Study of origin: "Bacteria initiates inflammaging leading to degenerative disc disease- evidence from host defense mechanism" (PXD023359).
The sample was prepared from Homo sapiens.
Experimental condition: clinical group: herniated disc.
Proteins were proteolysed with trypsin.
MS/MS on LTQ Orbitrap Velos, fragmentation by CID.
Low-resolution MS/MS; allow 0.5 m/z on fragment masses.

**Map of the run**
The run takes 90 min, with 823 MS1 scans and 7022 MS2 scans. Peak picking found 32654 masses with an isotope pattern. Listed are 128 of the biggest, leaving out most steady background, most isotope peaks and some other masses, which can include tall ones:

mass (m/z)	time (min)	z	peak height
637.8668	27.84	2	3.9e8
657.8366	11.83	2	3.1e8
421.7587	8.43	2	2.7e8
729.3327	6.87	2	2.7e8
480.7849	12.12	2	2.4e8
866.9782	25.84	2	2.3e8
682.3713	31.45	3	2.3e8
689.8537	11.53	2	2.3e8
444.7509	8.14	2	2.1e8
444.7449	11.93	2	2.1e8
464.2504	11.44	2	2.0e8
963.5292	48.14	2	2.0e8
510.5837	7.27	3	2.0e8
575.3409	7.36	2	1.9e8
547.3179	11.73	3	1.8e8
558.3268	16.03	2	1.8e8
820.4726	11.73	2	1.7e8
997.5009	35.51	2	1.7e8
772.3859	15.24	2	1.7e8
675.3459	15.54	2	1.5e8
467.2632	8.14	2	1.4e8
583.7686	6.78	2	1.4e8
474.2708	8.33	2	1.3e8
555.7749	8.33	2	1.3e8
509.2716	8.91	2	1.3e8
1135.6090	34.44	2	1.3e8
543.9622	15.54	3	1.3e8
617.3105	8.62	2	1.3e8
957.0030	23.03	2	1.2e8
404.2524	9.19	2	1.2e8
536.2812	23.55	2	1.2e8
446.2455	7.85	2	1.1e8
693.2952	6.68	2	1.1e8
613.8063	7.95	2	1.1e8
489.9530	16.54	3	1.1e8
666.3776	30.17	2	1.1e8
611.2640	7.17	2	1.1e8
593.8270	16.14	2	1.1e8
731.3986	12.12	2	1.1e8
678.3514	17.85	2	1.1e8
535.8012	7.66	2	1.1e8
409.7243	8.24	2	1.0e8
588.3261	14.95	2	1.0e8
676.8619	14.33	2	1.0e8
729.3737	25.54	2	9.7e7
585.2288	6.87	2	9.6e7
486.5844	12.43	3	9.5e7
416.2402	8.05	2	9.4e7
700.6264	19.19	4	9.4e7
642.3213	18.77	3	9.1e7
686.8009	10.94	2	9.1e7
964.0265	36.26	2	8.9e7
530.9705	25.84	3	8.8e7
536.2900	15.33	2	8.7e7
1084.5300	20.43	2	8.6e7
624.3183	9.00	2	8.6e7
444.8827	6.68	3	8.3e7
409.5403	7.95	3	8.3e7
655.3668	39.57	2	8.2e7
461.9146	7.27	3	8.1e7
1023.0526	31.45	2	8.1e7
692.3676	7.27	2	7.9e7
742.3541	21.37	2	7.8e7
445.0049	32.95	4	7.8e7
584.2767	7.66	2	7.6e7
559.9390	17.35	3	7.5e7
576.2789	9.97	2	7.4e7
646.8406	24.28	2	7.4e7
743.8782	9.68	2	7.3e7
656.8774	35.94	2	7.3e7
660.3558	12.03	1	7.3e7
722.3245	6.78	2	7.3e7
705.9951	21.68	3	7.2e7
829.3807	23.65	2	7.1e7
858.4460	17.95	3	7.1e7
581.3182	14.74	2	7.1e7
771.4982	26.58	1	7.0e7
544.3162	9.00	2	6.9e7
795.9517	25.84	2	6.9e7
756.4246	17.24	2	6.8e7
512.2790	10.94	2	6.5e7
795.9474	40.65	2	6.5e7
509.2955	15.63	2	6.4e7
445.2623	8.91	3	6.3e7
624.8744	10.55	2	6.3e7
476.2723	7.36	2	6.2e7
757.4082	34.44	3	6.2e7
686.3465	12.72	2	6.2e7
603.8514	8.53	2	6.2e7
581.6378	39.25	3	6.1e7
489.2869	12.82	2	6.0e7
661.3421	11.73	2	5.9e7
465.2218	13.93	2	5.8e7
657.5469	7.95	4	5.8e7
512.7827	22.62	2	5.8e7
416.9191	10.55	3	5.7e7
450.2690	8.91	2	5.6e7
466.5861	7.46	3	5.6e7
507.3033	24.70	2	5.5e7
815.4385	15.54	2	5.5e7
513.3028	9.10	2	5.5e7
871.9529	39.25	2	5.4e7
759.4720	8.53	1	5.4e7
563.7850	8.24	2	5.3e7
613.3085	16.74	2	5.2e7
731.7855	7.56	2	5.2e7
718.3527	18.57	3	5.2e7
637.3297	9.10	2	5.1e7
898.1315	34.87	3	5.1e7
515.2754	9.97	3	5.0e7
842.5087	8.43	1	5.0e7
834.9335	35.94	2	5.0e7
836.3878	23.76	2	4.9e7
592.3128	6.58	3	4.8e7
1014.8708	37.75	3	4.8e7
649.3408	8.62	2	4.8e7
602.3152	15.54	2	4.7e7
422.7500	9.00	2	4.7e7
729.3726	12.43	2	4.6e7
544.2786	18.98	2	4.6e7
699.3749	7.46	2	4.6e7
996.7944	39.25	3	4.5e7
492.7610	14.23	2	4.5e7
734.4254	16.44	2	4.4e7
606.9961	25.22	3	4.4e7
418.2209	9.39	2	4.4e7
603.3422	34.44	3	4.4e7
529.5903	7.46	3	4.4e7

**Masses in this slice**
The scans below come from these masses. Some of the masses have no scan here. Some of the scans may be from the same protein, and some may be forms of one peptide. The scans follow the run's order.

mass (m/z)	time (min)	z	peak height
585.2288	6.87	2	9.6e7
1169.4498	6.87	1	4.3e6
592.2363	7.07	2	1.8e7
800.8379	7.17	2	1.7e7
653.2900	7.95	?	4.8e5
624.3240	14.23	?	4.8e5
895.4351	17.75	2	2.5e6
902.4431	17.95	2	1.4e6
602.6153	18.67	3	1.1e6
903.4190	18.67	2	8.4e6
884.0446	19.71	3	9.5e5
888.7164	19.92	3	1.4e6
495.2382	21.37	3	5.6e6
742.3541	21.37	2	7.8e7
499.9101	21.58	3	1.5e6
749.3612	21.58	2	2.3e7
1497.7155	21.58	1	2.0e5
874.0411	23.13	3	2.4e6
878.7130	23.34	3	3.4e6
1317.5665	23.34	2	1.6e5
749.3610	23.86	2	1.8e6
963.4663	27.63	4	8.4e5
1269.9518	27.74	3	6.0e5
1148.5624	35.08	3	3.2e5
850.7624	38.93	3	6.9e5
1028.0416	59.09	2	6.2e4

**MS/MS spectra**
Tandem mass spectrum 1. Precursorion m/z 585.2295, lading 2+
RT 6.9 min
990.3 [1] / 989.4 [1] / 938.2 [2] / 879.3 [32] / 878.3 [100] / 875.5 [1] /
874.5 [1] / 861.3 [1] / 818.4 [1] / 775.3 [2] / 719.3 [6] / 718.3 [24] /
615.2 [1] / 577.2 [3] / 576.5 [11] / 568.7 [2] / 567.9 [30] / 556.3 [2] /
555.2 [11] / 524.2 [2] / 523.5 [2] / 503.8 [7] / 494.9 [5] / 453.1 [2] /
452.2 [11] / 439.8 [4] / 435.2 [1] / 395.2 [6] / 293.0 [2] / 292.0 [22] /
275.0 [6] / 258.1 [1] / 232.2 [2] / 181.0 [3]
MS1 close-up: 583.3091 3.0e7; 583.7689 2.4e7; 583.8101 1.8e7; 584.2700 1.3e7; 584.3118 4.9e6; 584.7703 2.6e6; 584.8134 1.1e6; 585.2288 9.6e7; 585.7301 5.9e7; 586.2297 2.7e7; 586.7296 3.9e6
Peak labels: y2+ (232.2), y3+ (395.2), y4+ (555.2), y5+ (718.3), y6+ (878.3), y6++ (439.8), y7++ (503.8), b2+ (292.0), b3+ (452.2), b4+ (615.2), b5+ (775.3), b2-NH3+ (275.0), b3-NH3+ (435.2), parent-H2O++ (576.5), parent-NH3++ (577.2), b3+ isotope (453.1), y4+ isotope (556.3), y5+ isotope (719.3), y6+ isotope (879.3)
Match: YQC[Carbamidomethyl]YC[Carbamidomethyl]YGR
Reliability: 0.99
Lower-ranked matches: none in contention

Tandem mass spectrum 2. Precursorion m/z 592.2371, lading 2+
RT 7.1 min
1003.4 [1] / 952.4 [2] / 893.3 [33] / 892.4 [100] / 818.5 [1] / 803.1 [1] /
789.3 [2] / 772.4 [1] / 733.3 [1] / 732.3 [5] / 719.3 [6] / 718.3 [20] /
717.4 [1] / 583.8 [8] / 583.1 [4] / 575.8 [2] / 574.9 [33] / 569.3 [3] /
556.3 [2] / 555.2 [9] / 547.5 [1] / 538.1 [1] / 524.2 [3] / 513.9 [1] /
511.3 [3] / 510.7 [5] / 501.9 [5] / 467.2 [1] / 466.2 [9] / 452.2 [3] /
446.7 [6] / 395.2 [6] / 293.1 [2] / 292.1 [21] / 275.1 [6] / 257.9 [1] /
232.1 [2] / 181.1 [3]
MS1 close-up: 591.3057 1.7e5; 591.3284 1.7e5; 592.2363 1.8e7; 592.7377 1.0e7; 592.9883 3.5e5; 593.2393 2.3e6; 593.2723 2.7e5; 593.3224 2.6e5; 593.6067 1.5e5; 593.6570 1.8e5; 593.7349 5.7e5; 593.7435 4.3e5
Relative to scan 1, this peptide measures about 14.02 Da heavier. The peaks in common include that scan's b2+, y2+, y3+, y4+ and y5+. Shifted by that mass, divided by the ion's charge: scan 1's b3+ to 466.2, y6+ to 892.4, y6++ to 446.7, y7++ to 510.7.
Peak labels: y2+ (232.1), y3+ (395.2), y4+ (555.2), y5+ (718.3), y6+ (892.4), y6++ (446.7), y7++ (510.7), b2+ (292.1), b3+ (466.2), b2-NH3+ (275.1), b3+ isotope (467.2), y4+ isotope (556.3), y5+ isotope (719.3), y6+ isotope (893.3)
Match: YQC[Propionamide]YC[Carbamidomethyl]YGR
Reliability: 0.90
Lower-ranked matches: none in contention

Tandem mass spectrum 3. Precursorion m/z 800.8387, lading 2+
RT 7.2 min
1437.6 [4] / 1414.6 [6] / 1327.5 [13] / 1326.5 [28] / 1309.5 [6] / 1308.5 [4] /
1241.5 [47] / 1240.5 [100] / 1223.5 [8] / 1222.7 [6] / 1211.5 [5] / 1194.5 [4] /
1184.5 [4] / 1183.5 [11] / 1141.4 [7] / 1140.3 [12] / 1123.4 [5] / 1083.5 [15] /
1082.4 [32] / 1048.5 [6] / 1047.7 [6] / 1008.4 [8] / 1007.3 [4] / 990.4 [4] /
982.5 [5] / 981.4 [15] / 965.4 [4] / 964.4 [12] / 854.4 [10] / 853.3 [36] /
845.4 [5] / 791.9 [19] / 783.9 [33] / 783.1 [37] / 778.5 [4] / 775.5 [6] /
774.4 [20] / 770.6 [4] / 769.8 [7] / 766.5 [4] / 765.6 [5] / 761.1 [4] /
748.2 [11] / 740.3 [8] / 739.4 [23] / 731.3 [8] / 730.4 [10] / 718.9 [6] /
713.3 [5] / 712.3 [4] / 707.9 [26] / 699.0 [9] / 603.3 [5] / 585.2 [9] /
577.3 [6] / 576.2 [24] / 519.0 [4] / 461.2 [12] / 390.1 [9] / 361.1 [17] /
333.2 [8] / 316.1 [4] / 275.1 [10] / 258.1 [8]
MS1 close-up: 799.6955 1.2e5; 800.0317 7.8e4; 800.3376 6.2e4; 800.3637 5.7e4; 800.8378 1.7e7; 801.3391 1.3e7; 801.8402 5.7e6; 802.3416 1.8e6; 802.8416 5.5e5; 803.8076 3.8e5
Peak labels: y2+ (275.1), y4+ (461.2), y5+ (576.2), y6+ (739.4), y7+ (853.3), y8+ (981.4), y9+ (1082.4), y10+ (1183.5), y11+ (1240.5), y12+ (1414.6), y12++ (707.9), b2+ (361.1), b4+ (519.0), b6+ (748.2), b9+ (1140.3), b10+ (1211.5), b11+ (1326.5), y2-NH3+ (258.1), y8-NH3+ (964.4), y11-NH3+ (1223.5), b7-NH3+ (845.4), b8-H2O+ (1007.3), b8-NH3+ (1008.4), b9-NH3+ (1123.4), b10-NH3+ (1194.5), b11-H2O+ (1308.5), b11-NH3+ (1309.5), b12-NH3+ (1437.6), a2+ (333.2), a3+ or y3+ (390.1), parent-H2O++ (791.9), y5+ isotope (577.3), y6+ isotope (740.3), y7+ isotope (854.4), y8-NH3+ isotope (965.4), y8+ isotope (982.5), y9+ isotope (1083.5), b9+ isotope (1141.4), y10+ isotope (1184.5), y11+ isotope (1241.5), b11+ isotope (1327.5)
Match: WC[Propionamide]GTTQNYDADQK
Reliability: 0.90
Lower-ranked matches: none in contention

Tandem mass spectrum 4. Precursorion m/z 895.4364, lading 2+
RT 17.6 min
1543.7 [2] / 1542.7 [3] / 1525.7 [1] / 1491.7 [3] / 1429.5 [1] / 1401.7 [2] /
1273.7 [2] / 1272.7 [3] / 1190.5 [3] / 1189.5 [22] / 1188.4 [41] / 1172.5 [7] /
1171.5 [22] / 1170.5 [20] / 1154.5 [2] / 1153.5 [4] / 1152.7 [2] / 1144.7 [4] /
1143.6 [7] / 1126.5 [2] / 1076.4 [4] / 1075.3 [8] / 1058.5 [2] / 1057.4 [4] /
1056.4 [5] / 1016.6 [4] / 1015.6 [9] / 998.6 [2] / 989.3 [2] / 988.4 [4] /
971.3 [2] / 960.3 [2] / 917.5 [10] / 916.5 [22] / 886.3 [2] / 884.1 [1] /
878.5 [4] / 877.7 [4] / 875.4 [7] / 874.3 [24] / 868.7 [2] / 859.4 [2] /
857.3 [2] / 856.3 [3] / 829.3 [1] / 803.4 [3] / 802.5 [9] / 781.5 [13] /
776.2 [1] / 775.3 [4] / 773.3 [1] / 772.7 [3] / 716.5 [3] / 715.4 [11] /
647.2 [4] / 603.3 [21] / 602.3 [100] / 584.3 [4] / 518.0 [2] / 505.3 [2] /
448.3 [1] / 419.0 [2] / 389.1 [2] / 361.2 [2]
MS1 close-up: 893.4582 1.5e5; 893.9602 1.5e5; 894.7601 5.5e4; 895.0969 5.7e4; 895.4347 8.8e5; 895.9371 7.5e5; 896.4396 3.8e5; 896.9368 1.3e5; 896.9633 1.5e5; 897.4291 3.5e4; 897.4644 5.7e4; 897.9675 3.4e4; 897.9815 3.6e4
Peak labels: y4+ (448.3), y5+ (505.3), y6+ (602.3), y7+ (715.4), y8+ (802.5), y9+ (916.5), y10+ (1015.6), y11+ (1143.6), y12+ (1272.7), y13+ (1401.7), y14++ (781.5), b3+ (389.1), b5+ (647.2), b6+ (775.3), b7+ (874.3), b8+ (988.4), b9+ (1075.3), b10+ (1188.4), b14+ (1542.7), y6-H2O+ (584.3), b7-H2O+ (856.3), b8-NH3+ (971.3), b10-H2O+ (1170.5), b10-NH3+ (1171.5), b14-NH3+ (1525.7), a8+ (960.3), y6+ isotope (603.3), y7+ isotope (716.5), b6+ isotope (776.2), y8+ isotope (803.4), b7+ isotope (875.4), y9+ isotope (917.5), b8+ isotope (989.3), y10+ isotope (1016.6), b9+ isotope (1076.4), y11+ isotope (1144.7), b10-NH3+ isotope (1172.5), b10+ isotope (1189.5), y12+ isotope (1273.7)
Match: DIC[Carbamidomethyl]EEQVNSLPGSITK
Reliability: 0.99
Lower-ranked matches: none in contention

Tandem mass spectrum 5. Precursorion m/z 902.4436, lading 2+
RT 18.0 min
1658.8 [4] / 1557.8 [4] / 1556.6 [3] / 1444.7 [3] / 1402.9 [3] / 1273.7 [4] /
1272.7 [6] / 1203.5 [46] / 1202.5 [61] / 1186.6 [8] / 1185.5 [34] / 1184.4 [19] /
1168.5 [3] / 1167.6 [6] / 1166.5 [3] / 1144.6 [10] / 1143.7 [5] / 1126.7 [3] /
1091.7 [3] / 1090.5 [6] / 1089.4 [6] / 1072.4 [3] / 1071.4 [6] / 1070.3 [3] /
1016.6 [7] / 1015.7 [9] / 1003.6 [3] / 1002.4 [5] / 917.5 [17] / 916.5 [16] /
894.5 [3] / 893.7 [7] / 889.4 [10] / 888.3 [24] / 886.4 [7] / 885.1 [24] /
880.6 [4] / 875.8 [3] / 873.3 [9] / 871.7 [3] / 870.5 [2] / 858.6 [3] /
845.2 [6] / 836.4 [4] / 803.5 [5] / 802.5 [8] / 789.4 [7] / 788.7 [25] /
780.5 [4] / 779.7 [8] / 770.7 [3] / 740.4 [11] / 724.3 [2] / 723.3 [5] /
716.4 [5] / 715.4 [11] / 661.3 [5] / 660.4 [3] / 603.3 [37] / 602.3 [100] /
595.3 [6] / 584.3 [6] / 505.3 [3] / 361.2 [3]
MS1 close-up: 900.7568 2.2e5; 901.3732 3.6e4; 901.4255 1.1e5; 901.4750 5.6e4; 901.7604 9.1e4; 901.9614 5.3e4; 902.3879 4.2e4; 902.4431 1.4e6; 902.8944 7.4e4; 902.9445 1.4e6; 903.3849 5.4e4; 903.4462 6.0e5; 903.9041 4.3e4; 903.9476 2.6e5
Peak labels: no ion series assigned
Match: no peptide assigned

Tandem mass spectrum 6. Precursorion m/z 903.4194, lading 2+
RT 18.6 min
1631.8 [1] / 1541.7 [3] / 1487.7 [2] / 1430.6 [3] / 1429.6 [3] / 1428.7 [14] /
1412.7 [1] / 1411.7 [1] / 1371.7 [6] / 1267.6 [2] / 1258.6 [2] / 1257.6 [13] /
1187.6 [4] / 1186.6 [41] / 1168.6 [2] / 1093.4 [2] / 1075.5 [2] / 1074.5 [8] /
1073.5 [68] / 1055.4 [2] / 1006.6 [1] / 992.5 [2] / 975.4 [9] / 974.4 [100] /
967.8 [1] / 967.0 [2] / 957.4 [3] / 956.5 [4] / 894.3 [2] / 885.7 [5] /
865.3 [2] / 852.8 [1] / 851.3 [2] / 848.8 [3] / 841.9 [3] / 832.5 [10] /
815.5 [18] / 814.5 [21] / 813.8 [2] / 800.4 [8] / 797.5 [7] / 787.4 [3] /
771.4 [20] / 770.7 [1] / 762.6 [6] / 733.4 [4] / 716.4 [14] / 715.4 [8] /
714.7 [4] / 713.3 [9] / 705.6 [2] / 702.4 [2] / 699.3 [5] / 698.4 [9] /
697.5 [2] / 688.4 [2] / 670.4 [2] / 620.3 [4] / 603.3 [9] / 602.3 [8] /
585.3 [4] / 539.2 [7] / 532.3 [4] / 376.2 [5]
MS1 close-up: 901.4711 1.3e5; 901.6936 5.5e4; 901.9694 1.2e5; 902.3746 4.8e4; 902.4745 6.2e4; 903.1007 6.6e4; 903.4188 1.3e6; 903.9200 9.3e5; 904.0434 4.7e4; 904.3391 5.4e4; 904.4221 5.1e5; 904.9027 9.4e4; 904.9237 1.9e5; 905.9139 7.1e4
Peak labels: y4+ (376.2), y5+ (539.2), y6+ (713.3), y8+ (974.4), y9+ (1073.5), y10+ (1186.6), y11+ (1257.6), y12+ (1371.7), y13+ (1428.7), y14+ (1541.7), y14++ (771.4), b6+ (620.3), b7+ (733.4), b8+ (832.5), b9+ (992.5), b11+ (1267.6), b12+ (1430.6), b13+ (1487.7), b15+ (1631.8), y7-NH3+ (797.5), y8-H2O+ (956.5), y9-H2O+ (1055.4), y10-H2O+ (1168.6), b5-NH3+ (532.3), b6-H2O+ (602.3), b6-NH3+ (603.3), b7-H2O+ (715.4), b7-NH3+ (716.4), y7+ or b8-H2O+ (814.5), y8+ isotope (975.4), y9+ isotope (1074.5), y10+ isotope (1187.6), y11+ isotope (1258.6), y13+ isotope (1429.6)
Match: TYLGNALVC[Carbamidomethyl]TC[Propionamide]YGGSR
Reliability: 0.90
Lower-ranked matches: none in contention

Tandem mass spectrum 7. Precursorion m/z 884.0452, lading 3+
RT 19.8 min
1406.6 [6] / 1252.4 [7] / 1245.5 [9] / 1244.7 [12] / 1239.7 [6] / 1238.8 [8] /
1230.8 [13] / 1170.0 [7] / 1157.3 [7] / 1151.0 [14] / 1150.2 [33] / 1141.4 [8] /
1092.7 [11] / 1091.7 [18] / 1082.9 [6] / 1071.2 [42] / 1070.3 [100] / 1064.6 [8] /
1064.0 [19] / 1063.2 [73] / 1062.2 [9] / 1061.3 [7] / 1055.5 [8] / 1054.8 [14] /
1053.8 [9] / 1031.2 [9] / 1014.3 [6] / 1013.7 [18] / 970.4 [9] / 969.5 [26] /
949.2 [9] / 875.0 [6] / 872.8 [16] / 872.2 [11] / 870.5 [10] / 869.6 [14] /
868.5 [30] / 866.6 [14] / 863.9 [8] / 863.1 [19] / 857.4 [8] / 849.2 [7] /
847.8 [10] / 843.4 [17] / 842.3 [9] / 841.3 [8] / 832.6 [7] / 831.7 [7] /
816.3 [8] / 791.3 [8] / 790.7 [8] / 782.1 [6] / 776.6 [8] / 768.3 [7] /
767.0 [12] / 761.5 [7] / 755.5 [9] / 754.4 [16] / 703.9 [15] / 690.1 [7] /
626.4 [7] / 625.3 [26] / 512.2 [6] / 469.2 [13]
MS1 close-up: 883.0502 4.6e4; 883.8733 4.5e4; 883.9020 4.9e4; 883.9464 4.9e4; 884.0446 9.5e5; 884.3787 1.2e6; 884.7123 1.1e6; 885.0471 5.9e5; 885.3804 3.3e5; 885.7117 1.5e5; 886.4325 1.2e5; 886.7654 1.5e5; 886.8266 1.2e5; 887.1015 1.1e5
Peak labels: y3+ (469.2), y5+ (625.3), y6+ (754.4), y7+ (868.5), y8+ (969.5), y17++ (1014.3), y18++ (1063.2), y19++ (1150.2), y19+++ (767.0), y21++ (1252.4), b16++ (949.2), b17++ (1013.7), b19++ (1091.7), b21++ (1238.8), y5+ isotope (626.4), y6+ isotope (755.5), y7+ isotope (869.6), y8+ isotope (970.4)
Match: FGFC[Propionamide]PM[Oxidation]AAHEEIC[Carbamidomethyl]TTNEGVMYR
Reliability: 0.85
Lower-ranked matches: none in contention

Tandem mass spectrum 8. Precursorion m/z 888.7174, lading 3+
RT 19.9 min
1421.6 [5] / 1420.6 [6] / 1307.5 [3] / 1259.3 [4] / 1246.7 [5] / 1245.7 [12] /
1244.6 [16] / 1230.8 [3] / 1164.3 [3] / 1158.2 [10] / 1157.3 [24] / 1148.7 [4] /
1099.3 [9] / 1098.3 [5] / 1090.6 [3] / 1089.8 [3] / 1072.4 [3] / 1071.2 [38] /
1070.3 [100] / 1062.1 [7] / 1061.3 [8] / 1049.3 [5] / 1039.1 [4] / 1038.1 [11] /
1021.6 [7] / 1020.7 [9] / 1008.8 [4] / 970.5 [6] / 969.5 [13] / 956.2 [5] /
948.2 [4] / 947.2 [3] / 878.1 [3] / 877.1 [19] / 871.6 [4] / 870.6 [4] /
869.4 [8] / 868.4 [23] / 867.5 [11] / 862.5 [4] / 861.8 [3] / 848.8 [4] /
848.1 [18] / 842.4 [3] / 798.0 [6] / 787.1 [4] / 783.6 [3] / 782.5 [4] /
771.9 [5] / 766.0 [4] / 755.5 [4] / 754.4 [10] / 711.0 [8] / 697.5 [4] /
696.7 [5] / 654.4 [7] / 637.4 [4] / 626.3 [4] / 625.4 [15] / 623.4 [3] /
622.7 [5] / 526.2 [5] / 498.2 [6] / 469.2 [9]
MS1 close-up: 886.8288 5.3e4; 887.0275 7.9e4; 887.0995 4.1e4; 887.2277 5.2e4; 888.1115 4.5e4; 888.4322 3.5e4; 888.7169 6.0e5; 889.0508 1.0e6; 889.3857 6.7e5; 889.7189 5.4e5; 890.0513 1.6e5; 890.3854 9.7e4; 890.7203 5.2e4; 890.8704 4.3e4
Peak labels: no ion series assigned
Match: no confident match

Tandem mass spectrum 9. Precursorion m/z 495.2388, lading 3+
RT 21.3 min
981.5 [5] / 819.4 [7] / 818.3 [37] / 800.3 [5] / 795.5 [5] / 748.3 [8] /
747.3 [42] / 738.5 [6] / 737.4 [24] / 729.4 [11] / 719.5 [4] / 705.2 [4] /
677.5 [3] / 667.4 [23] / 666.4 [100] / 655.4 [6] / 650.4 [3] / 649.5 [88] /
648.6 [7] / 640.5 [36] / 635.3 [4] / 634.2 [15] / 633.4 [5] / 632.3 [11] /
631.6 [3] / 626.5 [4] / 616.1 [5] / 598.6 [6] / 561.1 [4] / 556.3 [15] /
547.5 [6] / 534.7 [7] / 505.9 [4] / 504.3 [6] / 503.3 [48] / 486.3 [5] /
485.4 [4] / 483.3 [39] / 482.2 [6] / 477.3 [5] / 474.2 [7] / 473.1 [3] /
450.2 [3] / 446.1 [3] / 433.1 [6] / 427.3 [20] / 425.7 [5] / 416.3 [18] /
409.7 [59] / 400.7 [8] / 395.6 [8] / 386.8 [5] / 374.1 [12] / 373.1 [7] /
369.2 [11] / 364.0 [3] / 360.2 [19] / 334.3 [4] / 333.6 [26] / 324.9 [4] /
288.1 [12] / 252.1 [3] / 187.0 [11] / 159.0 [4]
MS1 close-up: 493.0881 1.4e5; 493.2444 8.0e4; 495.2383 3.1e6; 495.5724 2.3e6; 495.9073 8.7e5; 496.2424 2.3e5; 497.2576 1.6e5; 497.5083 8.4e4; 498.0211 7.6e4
Peak labels: y2+ (288.1), y3+ (416.3), y4+ (503.3), y4++ (252.1), y5+ (666.4), y5++ (333.6), y6+ (737.4), y6++ (369.2), y7++ (425.7), y8++ (505.9), y9++ (556.3), y10++ (649.5), b3+ (373.1), b4+ (474.2), b5+ (634.2), b6+ (747.3), b6++ (374.1), b7+ (818.3), b7++ (409.7), b8+ (981.5), b11++ (655.4), y4-NH3+ (486.3), y6-H2O++ (360.2), y10-H2O++ (640.5), b6-H2O+ (729.4), b7-H2O+ (800.3), b7-H2O++ (400.7), b8-H2O++ (482.2), b2+ or b3++ (187.0), y4+ isotope (504.3), b5+ isotope (635.3), y5+ isotope (667.4), y6+ isotope (738.5), b6+ isotope (748.3), b7+ isotope (819.4)
Match: GEWTC[Carbamidomethyl]IAYSQLR
Reliability: 0.99
Lower-ranked matches: none in contention

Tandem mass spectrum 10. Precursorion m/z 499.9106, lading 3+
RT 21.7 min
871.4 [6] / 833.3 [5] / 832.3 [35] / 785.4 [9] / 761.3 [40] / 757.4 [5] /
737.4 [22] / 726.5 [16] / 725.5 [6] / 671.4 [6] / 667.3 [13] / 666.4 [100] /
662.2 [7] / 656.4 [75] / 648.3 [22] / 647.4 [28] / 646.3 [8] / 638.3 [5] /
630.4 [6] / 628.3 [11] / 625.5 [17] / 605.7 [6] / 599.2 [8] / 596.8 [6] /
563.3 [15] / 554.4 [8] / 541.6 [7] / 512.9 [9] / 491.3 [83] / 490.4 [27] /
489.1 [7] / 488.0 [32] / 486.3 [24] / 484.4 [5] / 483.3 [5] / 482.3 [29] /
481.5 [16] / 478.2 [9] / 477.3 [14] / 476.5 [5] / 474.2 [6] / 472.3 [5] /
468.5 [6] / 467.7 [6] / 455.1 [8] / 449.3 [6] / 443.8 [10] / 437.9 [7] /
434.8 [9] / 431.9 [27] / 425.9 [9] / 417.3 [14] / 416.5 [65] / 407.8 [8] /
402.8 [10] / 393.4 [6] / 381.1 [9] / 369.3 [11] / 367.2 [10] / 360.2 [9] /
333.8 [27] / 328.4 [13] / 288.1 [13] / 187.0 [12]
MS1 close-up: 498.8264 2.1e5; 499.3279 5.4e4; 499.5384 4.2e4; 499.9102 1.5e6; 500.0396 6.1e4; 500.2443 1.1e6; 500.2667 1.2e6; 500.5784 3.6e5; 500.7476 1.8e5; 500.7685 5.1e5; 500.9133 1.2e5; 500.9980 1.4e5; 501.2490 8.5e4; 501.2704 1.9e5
Against scan 9, the neutral mass is about 14.02 Da heavier. The peaks in common include that scan's b4+, y2+, y5+, y5++, y6+, y6++ and y7++. Shifted by that mass, divided by the ion's charge: scan 9's b6+ to 761.3, b6++ to 381.1, b7+ to 832.3, y8++ to 512.9, y9++ to 563.3.
Peak labels: y2+ (288.1), y5+ (666.4), y5++ (333.8), y6+ (737.4), y6++ (369.3), y7++ (425.9), y8++ (512.9), y9++ (563.3), y10++ (656.4), b2+ (187.0), b4+ (474.2), b6+ (761.3), b6++ (381.1), b7+ (832.3), b9++ (541.6), b10++ (605.7), y4-NH3+ (486.3), b7-H2O++ (407.8), b10-H2O++ (596.8), b7++ or y3+ (416.5), y5+ isotope (667.3), b7+ isotope (833.3)
Match: GEWTC[Propionamide]IAYSQLR
Reliability: 0.90
Lower-ranked matches: none in contention

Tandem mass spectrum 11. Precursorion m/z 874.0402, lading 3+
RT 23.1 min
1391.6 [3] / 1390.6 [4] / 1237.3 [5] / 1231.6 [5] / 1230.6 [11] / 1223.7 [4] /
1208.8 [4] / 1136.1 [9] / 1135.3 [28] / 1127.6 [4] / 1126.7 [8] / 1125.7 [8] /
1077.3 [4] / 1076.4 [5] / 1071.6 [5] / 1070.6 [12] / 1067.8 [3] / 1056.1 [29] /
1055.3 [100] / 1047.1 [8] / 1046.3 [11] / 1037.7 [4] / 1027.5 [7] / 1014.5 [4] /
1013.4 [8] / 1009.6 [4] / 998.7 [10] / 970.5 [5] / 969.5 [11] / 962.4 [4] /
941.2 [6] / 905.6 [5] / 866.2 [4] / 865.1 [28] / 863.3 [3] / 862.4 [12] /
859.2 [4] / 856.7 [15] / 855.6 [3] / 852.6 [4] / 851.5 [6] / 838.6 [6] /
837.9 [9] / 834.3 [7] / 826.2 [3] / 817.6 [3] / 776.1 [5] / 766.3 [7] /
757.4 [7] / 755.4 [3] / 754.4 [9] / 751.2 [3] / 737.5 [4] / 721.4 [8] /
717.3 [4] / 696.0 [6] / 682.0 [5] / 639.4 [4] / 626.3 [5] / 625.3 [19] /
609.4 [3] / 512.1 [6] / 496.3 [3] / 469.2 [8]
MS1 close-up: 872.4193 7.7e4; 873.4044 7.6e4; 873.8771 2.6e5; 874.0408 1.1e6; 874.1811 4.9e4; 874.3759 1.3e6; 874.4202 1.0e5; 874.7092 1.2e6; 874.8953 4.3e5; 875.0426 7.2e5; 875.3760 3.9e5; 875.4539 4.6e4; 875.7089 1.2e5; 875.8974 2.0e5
Relative to scan 7, this peptide measures about 30.01 Da lighter. Shared peaks include scan 7's y3+, y5+, y6+ and y8+. Shifted by that mass, divided by the ion's charge: that scan's b17++ to 998.7, b21++ to 1223.7, y19++ to 1135.3, y21++ to 1237.3.
Peak labels: y3+ (469.2), y5+ (625.3), y6+ (754.4), y8+ (969.5), y9+ (1070.6), y10+ (1230.6), y15++ (905.6), y18++ (1055.3), y19++ (1135.3), y21++ (1237.3), b4+ (512.1), b5+ (609.4), b11++ (639.4), b12+ (1390.6), b12++ (696.0), b13++ (776.1), b17++ (998.7), b21++ (1223.7), y5+ isotope (626.3), y6+ isotope (755.4), y8+ isotope (970.5), y9+ isotope (1071.6), y10+ isotope (1231.6), b12+ isotope (1391.6)
Match: FGFC[Carbamidomethyl]PMAAHEEIC[Carbamidomethyl]TTNEGVMYR
Reliability: 0.99
Lower-ranked matches: none in contention

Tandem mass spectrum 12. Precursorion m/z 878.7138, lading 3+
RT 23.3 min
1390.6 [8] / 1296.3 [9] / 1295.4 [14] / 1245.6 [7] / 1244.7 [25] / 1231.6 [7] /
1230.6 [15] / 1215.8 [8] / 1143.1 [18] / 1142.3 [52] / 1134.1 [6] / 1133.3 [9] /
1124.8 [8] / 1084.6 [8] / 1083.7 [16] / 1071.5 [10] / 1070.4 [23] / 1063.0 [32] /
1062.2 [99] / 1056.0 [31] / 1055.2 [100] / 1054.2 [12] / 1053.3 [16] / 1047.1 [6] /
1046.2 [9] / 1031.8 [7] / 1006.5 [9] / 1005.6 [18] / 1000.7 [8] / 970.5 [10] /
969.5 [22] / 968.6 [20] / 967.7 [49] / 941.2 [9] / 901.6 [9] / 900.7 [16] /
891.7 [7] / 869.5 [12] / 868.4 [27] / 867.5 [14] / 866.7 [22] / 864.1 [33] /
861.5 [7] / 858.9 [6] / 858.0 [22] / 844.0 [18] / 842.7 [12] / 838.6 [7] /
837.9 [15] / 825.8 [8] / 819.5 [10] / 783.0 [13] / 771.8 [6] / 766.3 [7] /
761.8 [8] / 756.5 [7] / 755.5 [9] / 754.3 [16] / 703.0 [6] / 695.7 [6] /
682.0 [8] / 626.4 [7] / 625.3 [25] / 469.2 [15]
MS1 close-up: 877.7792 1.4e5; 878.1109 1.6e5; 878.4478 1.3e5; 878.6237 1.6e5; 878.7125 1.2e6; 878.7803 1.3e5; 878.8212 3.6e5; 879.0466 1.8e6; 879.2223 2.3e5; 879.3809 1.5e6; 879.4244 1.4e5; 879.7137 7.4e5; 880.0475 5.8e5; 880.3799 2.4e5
Compared with scan 11, the neutral mass is about 14.02 Da heavier. Shared peaks include scan 11's b12+, b12++, y3+, y5+, y6+, y8+ and y9+. Moved by the same mass, divided by the ion's charge: scan 11's b13++ to 783.0, b17++ to 1005.6, b21++ to 1230.6, y18++ to 1062.2, y19++ to 1142.3.
Peak labels: y3+ (469.2), y5+ (625.3), y6+ (754.3), y7+ (868.4), y8+ (969.5), y9+ (1070.4), y18++ (1062.2), y19++ (1142.3), y19+++ (761.8), y20++ (1215.8), b12+ (1390.6), b12++ (695.7), b13++ (783.0), b16++ (941.2), b17++ (1005.6), b19++ (1083.7), b21++ (1230.6), y5+ isotope (626.4), y7+ isotope (869.5), y8+ isotope (970.5), y9+ isotope (1071.5)
Match: FGFC[Carbamidomethyl]PMAAHEEIC[Propionamide]TTNEGVMYR
Reliability: 0.90
Lower-ranked matches: none in contention

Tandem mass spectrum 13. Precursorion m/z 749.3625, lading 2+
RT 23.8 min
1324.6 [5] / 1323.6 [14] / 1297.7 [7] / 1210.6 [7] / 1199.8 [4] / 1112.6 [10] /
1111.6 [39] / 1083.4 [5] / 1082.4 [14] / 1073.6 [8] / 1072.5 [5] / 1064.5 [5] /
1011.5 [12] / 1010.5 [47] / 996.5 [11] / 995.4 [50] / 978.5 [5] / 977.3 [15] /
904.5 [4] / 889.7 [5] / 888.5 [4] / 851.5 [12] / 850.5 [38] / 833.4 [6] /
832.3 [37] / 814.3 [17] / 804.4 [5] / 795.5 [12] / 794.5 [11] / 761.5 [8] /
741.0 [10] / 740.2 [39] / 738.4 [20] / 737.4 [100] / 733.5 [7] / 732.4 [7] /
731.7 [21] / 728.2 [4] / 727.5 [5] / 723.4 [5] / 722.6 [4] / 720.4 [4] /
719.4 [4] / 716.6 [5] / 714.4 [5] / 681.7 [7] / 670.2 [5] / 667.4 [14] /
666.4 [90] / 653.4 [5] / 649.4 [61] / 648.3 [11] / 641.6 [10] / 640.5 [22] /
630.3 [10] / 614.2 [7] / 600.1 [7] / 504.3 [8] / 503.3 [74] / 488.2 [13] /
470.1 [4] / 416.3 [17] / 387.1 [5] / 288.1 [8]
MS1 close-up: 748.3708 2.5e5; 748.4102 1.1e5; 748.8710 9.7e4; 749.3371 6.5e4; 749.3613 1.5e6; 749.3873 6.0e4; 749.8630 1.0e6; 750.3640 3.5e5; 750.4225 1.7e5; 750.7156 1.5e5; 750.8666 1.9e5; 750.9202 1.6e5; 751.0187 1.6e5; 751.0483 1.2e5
Compared with scan 9, this peptide measures about 14.02 Da heavier. Recurring here: that scan's y2+, y3+, y4+, y5+, y6+ and y10++. Moved by the same mass: that scan's b3+ to 387.1, b4+ to 488.2, b6+ to 761.5, b7+ to 832.3, b8+ to 995.4.
Peak labels: y2+ (288.1), y3+ (416.3), y4+ (503.3), y5+ (666.4), y6+ (737.4), y7+ (850.5), y8+ (1010.5), y9+ (1111.6), y10+ (1297.7), y10++ (649.4), b3+ (387.1), b4+ (488.2), b6+ (761.5), b7+ (832.3), b8+ (995.4), b9+ (1082.4), b10+ (1210.6), b11+ (1323.6), y6-H2O+ (719.4), y10-H2O++ (640.5), b4-H2O+ (470.1), b5-H2O+ (630.3), b7-H2O+ (814.3), b8-H2O+ (977.3), b9-H2O+ (1064.5), a7+ (804.4), b5+ or y5-H2O+ (648.3), parent-H2O++ (740.2), y4+ isotope (504.3), y5+ isotope (667.4), y6+ isotope (738.4), y7+ isotope (851.5), b8-H2O+ isotope (978.5), b8+ isotope (996.5), y8+ isotope (1011.5), b9+ isotope (1083.4), y9+ isotope (1112.6), b11+ isotope (1324.6)
Match: GE[Methyl]WTC[Carbamidomethyl]IAYSQLR
Reliability: 0.85
Lower-ranked matches: none in contention

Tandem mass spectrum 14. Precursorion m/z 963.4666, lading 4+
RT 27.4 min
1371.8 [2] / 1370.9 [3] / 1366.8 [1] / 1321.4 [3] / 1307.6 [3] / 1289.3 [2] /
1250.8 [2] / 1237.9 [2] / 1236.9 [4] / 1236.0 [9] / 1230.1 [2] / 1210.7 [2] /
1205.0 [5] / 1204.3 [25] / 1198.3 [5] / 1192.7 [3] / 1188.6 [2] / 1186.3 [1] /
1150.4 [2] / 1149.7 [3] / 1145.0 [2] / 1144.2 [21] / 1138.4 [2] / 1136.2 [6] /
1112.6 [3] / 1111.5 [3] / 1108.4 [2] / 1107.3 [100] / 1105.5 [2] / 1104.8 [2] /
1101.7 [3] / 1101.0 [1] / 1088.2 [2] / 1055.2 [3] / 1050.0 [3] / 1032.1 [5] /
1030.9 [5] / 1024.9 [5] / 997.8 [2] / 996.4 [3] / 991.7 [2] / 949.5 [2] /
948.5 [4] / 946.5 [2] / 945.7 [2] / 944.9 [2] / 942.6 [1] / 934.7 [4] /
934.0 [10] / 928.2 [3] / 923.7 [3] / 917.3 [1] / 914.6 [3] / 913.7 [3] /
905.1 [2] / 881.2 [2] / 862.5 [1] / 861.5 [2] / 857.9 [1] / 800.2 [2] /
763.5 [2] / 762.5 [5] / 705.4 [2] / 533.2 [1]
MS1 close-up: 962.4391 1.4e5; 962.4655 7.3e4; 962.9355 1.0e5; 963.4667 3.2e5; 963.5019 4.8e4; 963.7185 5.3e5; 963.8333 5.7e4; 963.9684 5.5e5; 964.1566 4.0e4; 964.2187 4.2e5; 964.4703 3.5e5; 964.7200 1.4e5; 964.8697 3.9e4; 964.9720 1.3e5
Peak labels: y6+ (762.5), y7+ (861.5), y8+ (948.5), y9+ (1111.5), y29+++ (1107.3), y31+++ (1204.3), b24++ (1321.4), b25++ (1370.9), b33+++ (1236.0), y6+ isotope (763.5), y7+ isotope (862.5), y8+ isotope (949.5), y9+ isotope (1112.6)
Match: AAVYQPQPH[Carbamidomethyl]PQPPPYGHC[Carbamidomethyl]VTDSGVVYSVGMQWLK
Reliability: 0.40
Lower-ranked matches: [Carbamidomethyl]-AAVYQPQPHPQPPPYGHC[Carbamidomethyl]VTDSGVVYSVGMQWLK (prob. 0.15); AAVYQPQPHPQPPPYGH[Carbamidomethyl]C[Carbamidomethyl]VTDSGVVYSVGMQWLK (prob. 0.10)
These differ only in where the modification sits.

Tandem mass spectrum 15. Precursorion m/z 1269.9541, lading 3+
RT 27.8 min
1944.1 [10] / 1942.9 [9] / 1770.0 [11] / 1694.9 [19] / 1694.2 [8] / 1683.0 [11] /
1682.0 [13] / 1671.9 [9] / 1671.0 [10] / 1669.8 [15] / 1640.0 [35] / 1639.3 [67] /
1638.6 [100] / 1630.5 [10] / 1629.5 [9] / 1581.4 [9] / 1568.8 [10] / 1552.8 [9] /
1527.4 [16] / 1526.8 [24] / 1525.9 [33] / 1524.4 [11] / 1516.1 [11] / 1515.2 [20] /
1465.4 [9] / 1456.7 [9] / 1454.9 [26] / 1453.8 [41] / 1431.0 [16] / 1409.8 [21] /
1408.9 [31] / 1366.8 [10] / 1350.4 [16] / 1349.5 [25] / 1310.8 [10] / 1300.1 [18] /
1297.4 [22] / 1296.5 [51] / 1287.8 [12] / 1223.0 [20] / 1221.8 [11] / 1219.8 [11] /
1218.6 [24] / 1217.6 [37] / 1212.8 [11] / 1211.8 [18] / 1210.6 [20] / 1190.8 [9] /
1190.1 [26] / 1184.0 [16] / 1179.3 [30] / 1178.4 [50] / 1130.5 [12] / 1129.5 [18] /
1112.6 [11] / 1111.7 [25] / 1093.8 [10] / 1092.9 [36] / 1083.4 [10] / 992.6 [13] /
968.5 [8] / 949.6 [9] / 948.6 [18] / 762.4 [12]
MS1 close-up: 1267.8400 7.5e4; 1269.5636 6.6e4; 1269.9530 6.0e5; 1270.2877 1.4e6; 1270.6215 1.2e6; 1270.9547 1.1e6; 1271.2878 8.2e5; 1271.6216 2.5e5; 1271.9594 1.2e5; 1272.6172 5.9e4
Peak labels: y6+ (762.4), y8+ (948.6), y9+ (1111.7), y10+ (1210.6), y12+ (1366.8), y13+ (1453.8), y14+ (1568.8), y15+ (1669.8), y17+ (1942.9), y23++ (1296.5), y25++ (1408.9), y27++ (1525.9), y29++ (1638.6), y29+++ (1092.9), y32+++ (1223.0), b9+ (992.6), b11+ (1217.6), b21++ (1178.4), b22++ (1221.8), b24++ (1300.1), b25++ (1349.5), b26++ (1431.0), b31++ (1682.0), y29-H2O++ (1629.5), b27-H2O++ (1465.4), y8+ isotope (949.6), y9+ isotope (1112.6), y10+ isotope (1211.8), b11+ isotope (1218.6), y13+ isotope (1454.9), y15+ isotope (1671.0), y17+ isotope (1944.1)
Match: AAVYQPQPHPQPPPYGHC[Propionamide]VTDSGVVYSVGMQWLK
Reliability: 0.35
Lower-ranked matches: none in contention

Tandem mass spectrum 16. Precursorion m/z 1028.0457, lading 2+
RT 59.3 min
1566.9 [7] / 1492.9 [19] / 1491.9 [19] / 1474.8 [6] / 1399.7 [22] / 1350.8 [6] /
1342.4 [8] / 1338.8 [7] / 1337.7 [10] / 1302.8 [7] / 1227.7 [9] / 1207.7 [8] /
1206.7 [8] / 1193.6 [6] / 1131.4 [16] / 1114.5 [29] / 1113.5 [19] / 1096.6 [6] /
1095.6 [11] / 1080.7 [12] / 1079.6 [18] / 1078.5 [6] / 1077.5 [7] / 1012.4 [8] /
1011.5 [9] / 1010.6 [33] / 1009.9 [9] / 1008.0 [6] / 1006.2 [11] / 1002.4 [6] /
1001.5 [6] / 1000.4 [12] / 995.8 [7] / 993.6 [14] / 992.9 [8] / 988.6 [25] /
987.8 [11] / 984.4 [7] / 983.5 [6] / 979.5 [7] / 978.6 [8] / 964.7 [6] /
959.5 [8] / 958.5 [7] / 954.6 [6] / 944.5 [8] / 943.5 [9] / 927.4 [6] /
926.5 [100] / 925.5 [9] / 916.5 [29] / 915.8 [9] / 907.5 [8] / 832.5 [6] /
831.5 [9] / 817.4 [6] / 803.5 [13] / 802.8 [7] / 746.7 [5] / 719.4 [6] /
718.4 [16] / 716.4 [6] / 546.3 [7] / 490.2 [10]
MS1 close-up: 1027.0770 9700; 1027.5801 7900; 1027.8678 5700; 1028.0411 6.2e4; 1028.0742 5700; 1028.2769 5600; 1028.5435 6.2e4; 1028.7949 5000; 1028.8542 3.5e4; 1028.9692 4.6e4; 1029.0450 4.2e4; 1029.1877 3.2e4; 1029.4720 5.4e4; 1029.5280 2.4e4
Peak labels: y4+ (490.2), y6+ (718.4), y7+ (831.5), y8+ (978.6), y9+ (1079.6), y13+ (1491.9), y13++ (746.7), y16++ (916.5), b10+ (1077.5), b12+ (1337.7), y13-NH3+ (1474.8), b5-H2O+ (546.3), b9-H2O+ (958.5), b9-NH3+ (959.5), b11-H2O+ (1206.7), b11-NH3+ (1207.7), y6+ isotope (719.4), y7+ isotope (832.5), b10+ isotope (1078.5), y9+ isotope (1080.7), b12+ isotope (1338.8), y13+ isotope (1492.9)
Match: [Gln->pyro-Glu]-QLPELPTTLTFIDISNNR
Reliability: 0.90
Lower-ranked matches: none in contention

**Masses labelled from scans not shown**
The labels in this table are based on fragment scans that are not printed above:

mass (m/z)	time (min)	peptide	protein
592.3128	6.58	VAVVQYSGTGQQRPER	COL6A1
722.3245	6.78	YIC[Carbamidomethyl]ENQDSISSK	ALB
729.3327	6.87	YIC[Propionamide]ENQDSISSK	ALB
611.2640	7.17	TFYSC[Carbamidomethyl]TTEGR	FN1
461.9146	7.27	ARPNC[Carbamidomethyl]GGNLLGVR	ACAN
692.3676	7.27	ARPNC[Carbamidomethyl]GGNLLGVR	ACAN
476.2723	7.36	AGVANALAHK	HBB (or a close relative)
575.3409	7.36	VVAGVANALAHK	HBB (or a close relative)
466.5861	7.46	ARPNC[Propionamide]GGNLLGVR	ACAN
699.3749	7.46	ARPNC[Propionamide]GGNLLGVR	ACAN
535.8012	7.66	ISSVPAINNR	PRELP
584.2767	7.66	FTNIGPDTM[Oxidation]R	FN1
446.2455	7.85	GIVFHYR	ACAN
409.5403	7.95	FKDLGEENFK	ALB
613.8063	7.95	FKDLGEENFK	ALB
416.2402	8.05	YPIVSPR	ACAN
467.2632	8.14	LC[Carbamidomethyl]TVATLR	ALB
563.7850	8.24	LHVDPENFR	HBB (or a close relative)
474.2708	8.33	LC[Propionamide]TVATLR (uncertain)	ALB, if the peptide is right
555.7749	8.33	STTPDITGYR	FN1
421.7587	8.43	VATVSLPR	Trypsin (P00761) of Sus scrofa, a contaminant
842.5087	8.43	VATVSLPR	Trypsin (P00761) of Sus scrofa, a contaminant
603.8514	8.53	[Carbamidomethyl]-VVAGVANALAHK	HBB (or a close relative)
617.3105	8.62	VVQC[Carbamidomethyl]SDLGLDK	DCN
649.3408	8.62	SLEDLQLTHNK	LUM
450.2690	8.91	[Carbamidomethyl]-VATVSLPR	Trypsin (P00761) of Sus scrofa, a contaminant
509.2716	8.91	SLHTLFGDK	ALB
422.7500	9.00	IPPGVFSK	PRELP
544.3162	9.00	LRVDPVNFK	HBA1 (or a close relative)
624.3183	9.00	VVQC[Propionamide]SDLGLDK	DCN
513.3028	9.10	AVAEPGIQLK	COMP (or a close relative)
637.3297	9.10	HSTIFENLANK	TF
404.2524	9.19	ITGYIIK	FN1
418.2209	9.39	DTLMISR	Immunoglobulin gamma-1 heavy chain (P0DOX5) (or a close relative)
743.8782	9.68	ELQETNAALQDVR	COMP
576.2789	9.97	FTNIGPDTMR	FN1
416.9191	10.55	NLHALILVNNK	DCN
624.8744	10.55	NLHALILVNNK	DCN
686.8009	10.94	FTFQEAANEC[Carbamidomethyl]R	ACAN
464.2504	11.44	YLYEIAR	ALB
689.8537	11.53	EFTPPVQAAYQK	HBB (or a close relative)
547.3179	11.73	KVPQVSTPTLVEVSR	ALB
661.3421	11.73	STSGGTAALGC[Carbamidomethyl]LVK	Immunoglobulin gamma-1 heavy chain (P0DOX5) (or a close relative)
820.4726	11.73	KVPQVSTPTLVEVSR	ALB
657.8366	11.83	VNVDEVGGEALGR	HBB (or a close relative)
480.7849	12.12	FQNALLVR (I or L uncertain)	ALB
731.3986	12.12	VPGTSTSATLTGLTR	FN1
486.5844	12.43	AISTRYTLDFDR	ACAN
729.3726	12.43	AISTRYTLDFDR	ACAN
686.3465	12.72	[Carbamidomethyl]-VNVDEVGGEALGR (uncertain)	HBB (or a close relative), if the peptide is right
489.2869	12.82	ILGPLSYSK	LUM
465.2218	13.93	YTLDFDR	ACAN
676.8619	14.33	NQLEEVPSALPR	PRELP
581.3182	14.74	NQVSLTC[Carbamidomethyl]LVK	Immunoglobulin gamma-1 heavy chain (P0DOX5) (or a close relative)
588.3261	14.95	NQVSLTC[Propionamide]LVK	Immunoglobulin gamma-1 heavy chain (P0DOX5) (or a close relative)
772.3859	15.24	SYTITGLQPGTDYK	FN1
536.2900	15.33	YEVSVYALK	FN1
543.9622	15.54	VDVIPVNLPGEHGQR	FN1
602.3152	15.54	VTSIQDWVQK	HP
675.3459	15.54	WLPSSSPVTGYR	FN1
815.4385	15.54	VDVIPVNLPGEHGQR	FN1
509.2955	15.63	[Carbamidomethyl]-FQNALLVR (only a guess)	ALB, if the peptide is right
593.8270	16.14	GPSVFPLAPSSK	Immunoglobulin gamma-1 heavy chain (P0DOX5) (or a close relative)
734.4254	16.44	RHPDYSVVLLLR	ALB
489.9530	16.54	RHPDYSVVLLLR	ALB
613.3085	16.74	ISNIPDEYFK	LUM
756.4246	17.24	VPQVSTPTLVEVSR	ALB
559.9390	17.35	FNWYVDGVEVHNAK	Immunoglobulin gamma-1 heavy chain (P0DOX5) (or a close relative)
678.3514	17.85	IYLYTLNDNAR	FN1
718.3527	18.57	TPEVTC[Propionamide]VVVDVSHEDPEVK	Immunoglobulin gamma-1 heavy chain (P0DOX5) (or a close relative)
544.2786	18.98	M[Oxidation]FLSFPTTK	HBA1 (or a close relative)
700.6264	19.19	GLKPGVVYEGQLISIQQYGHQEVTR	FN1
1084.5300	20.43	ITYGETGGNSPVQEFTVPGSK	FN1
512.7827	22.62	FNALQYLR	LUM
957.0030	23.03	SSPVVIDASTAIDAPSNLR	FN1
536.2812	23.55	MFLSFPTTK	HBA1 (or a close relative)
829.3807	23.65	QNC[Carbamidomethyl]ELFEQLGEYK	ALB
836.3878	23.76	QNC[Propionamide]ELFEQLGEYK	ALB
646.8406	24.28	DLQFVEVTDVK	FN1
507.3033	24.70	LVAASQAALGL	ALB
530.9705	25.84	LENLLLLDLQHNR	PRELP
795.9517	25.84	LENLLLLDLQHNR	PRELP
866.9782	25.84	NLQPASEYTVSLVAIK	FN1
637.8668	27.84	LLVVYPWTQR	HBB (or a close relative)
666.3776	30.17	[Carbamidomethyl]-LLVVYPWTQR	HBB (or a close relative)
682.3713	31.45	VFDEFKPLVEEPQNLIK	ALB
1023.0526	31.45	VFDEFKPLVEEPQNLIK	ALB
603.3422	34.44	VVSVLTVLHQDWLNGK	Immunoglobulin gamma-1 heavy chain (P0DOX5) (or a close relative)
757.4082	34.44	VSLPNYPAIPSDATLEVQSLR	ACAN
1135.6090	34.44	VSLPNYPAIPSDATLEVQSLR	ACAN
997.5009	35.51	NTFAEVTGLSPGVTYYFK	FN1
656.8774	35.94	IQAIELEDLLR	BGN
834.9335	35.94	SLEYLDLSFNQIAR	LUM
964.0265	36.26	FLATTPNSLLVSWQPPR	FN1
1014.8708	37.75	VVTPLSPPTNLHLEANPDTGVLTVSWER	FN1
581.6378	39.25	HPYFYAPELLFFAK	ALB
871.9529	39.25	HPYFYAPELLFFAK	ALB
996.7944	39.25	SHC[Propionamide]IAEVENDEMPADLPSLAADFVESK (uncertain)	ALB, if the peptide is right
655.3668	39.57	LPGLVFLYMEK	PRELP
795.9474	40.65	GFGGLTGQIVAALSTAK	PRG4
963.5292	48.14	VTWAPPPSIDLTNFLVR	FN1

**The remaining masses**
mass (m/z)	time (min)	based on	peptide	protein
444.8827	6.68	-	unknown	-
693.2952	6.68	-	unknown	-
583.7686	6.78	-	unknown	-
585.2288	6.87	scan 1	YQC[Carbamidomethyl]YC[Carbamidomethyl]YGR	FN1
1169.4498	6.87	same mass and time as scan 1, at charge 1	YQC[Carbamidomethyl]YC[Carbamidomethyl]YGR	FN1
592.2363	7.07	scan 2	YQC[Propionamide]YC[Carbamidomethyl]YGR	FN1
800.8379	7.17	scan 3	WC[Propionamide]GTTQNYDADQK	FN1
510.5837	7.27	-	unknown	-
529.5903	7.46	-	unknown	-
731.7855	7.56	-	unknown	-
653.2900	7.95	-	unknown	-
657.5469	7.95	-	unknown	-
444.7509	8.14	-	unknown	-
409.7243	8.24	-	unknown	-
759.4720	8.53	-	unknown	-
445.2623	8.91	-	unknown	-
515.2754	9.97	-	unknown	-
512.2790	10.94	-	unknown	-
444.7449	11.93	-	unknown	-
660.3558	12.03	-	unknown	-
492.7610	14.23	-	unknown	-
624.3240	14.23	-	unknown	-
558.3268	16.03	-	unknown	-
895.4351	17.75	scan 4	DIC[Carbamidomethyl]EEQVNSLPGSITK	C3
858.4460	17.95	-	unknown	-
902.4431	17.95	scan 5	unknown	-
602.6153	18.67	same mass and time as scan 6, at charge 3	TYLGNALVC[Carbamidomethyl]TC[Propionamide]YGGSR	FN1
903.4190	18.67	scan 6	TYLGNALVC[Carbamidomethyl]TC[Propionamide]YGGSR	FN1
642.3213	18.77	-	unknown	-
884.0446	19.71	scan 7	FGFC[Propionamide]PM[Oxidation]AAHEEIC[Carbamidomethyl]TTNEGVMYR	FN1
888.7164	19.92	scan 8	unknown	-
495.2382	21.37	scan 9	GEWTC[Carbamidomethyl]IAYSQLR	FN1
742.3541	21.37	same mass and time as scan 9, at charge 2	GEWTC[Carbamidomethyl]IAYSQLR	FN1
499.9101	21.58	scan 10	GEWTC[Propionamide]IAYSQLR	FN1
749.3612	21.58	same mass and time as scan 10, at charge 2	GEWTC[Propionamide]IAYSQLR	FN1
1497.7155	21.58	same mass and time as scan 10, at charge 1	GEWTC[Propionamide]IAYSQLR	FN1
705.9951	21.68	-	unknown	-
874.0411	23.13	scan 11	FGFC[Carbamidomethyl]PMAAHEEIC[Carbamidomethyl]TTNEGVMYR	FN1
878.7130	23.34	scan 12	FGFC[Carbamidomethyl]PMAAHEEIC[Propionamide]TTNEGVMYR	FN1
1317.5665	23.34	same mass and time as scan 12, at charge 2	FGFC[Carbamidomethyl]PMAAHEEIC[Propionamide]TTNEGVMYR	FN1
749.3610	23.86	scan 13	GE[Methyl]WTC[Carbamidomethyl]IAYSQLR	FN1
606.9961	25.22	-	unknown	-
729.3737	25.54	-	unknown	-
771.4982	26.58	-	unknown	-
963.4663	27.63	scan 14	AAVYQPQPH[Carbamidomethyl]PQPPPYGHC[Carbamidomethyl]VTDSGVVYSVGMQWLK (only a guess)	FN1, if the peptide is right
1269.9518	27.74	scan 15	AAVYQPQPHPQPPPYGHC[Propionamide]VTDSGVVYSVGMQWLK (only a guess)	FN1, if the peptide is right
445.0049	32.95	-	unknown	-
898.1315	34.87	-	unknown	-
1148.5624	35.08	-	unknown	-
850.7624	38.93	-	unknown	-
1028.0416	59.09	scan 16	[Gln->pyro-Glu]-QLPELPTTLTFIDISNNR	EPYC

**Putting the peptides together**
- Scans 1, 2, 3, 6, 7, 9, 10, 11, 12 and 13: 5 peptides of Fibronectin (FN1, P02751). These scans cover residues 68-83, 445-479, 504-515 and 585-592 of its 2477 residues. Scans 14 and 15 may belong here too.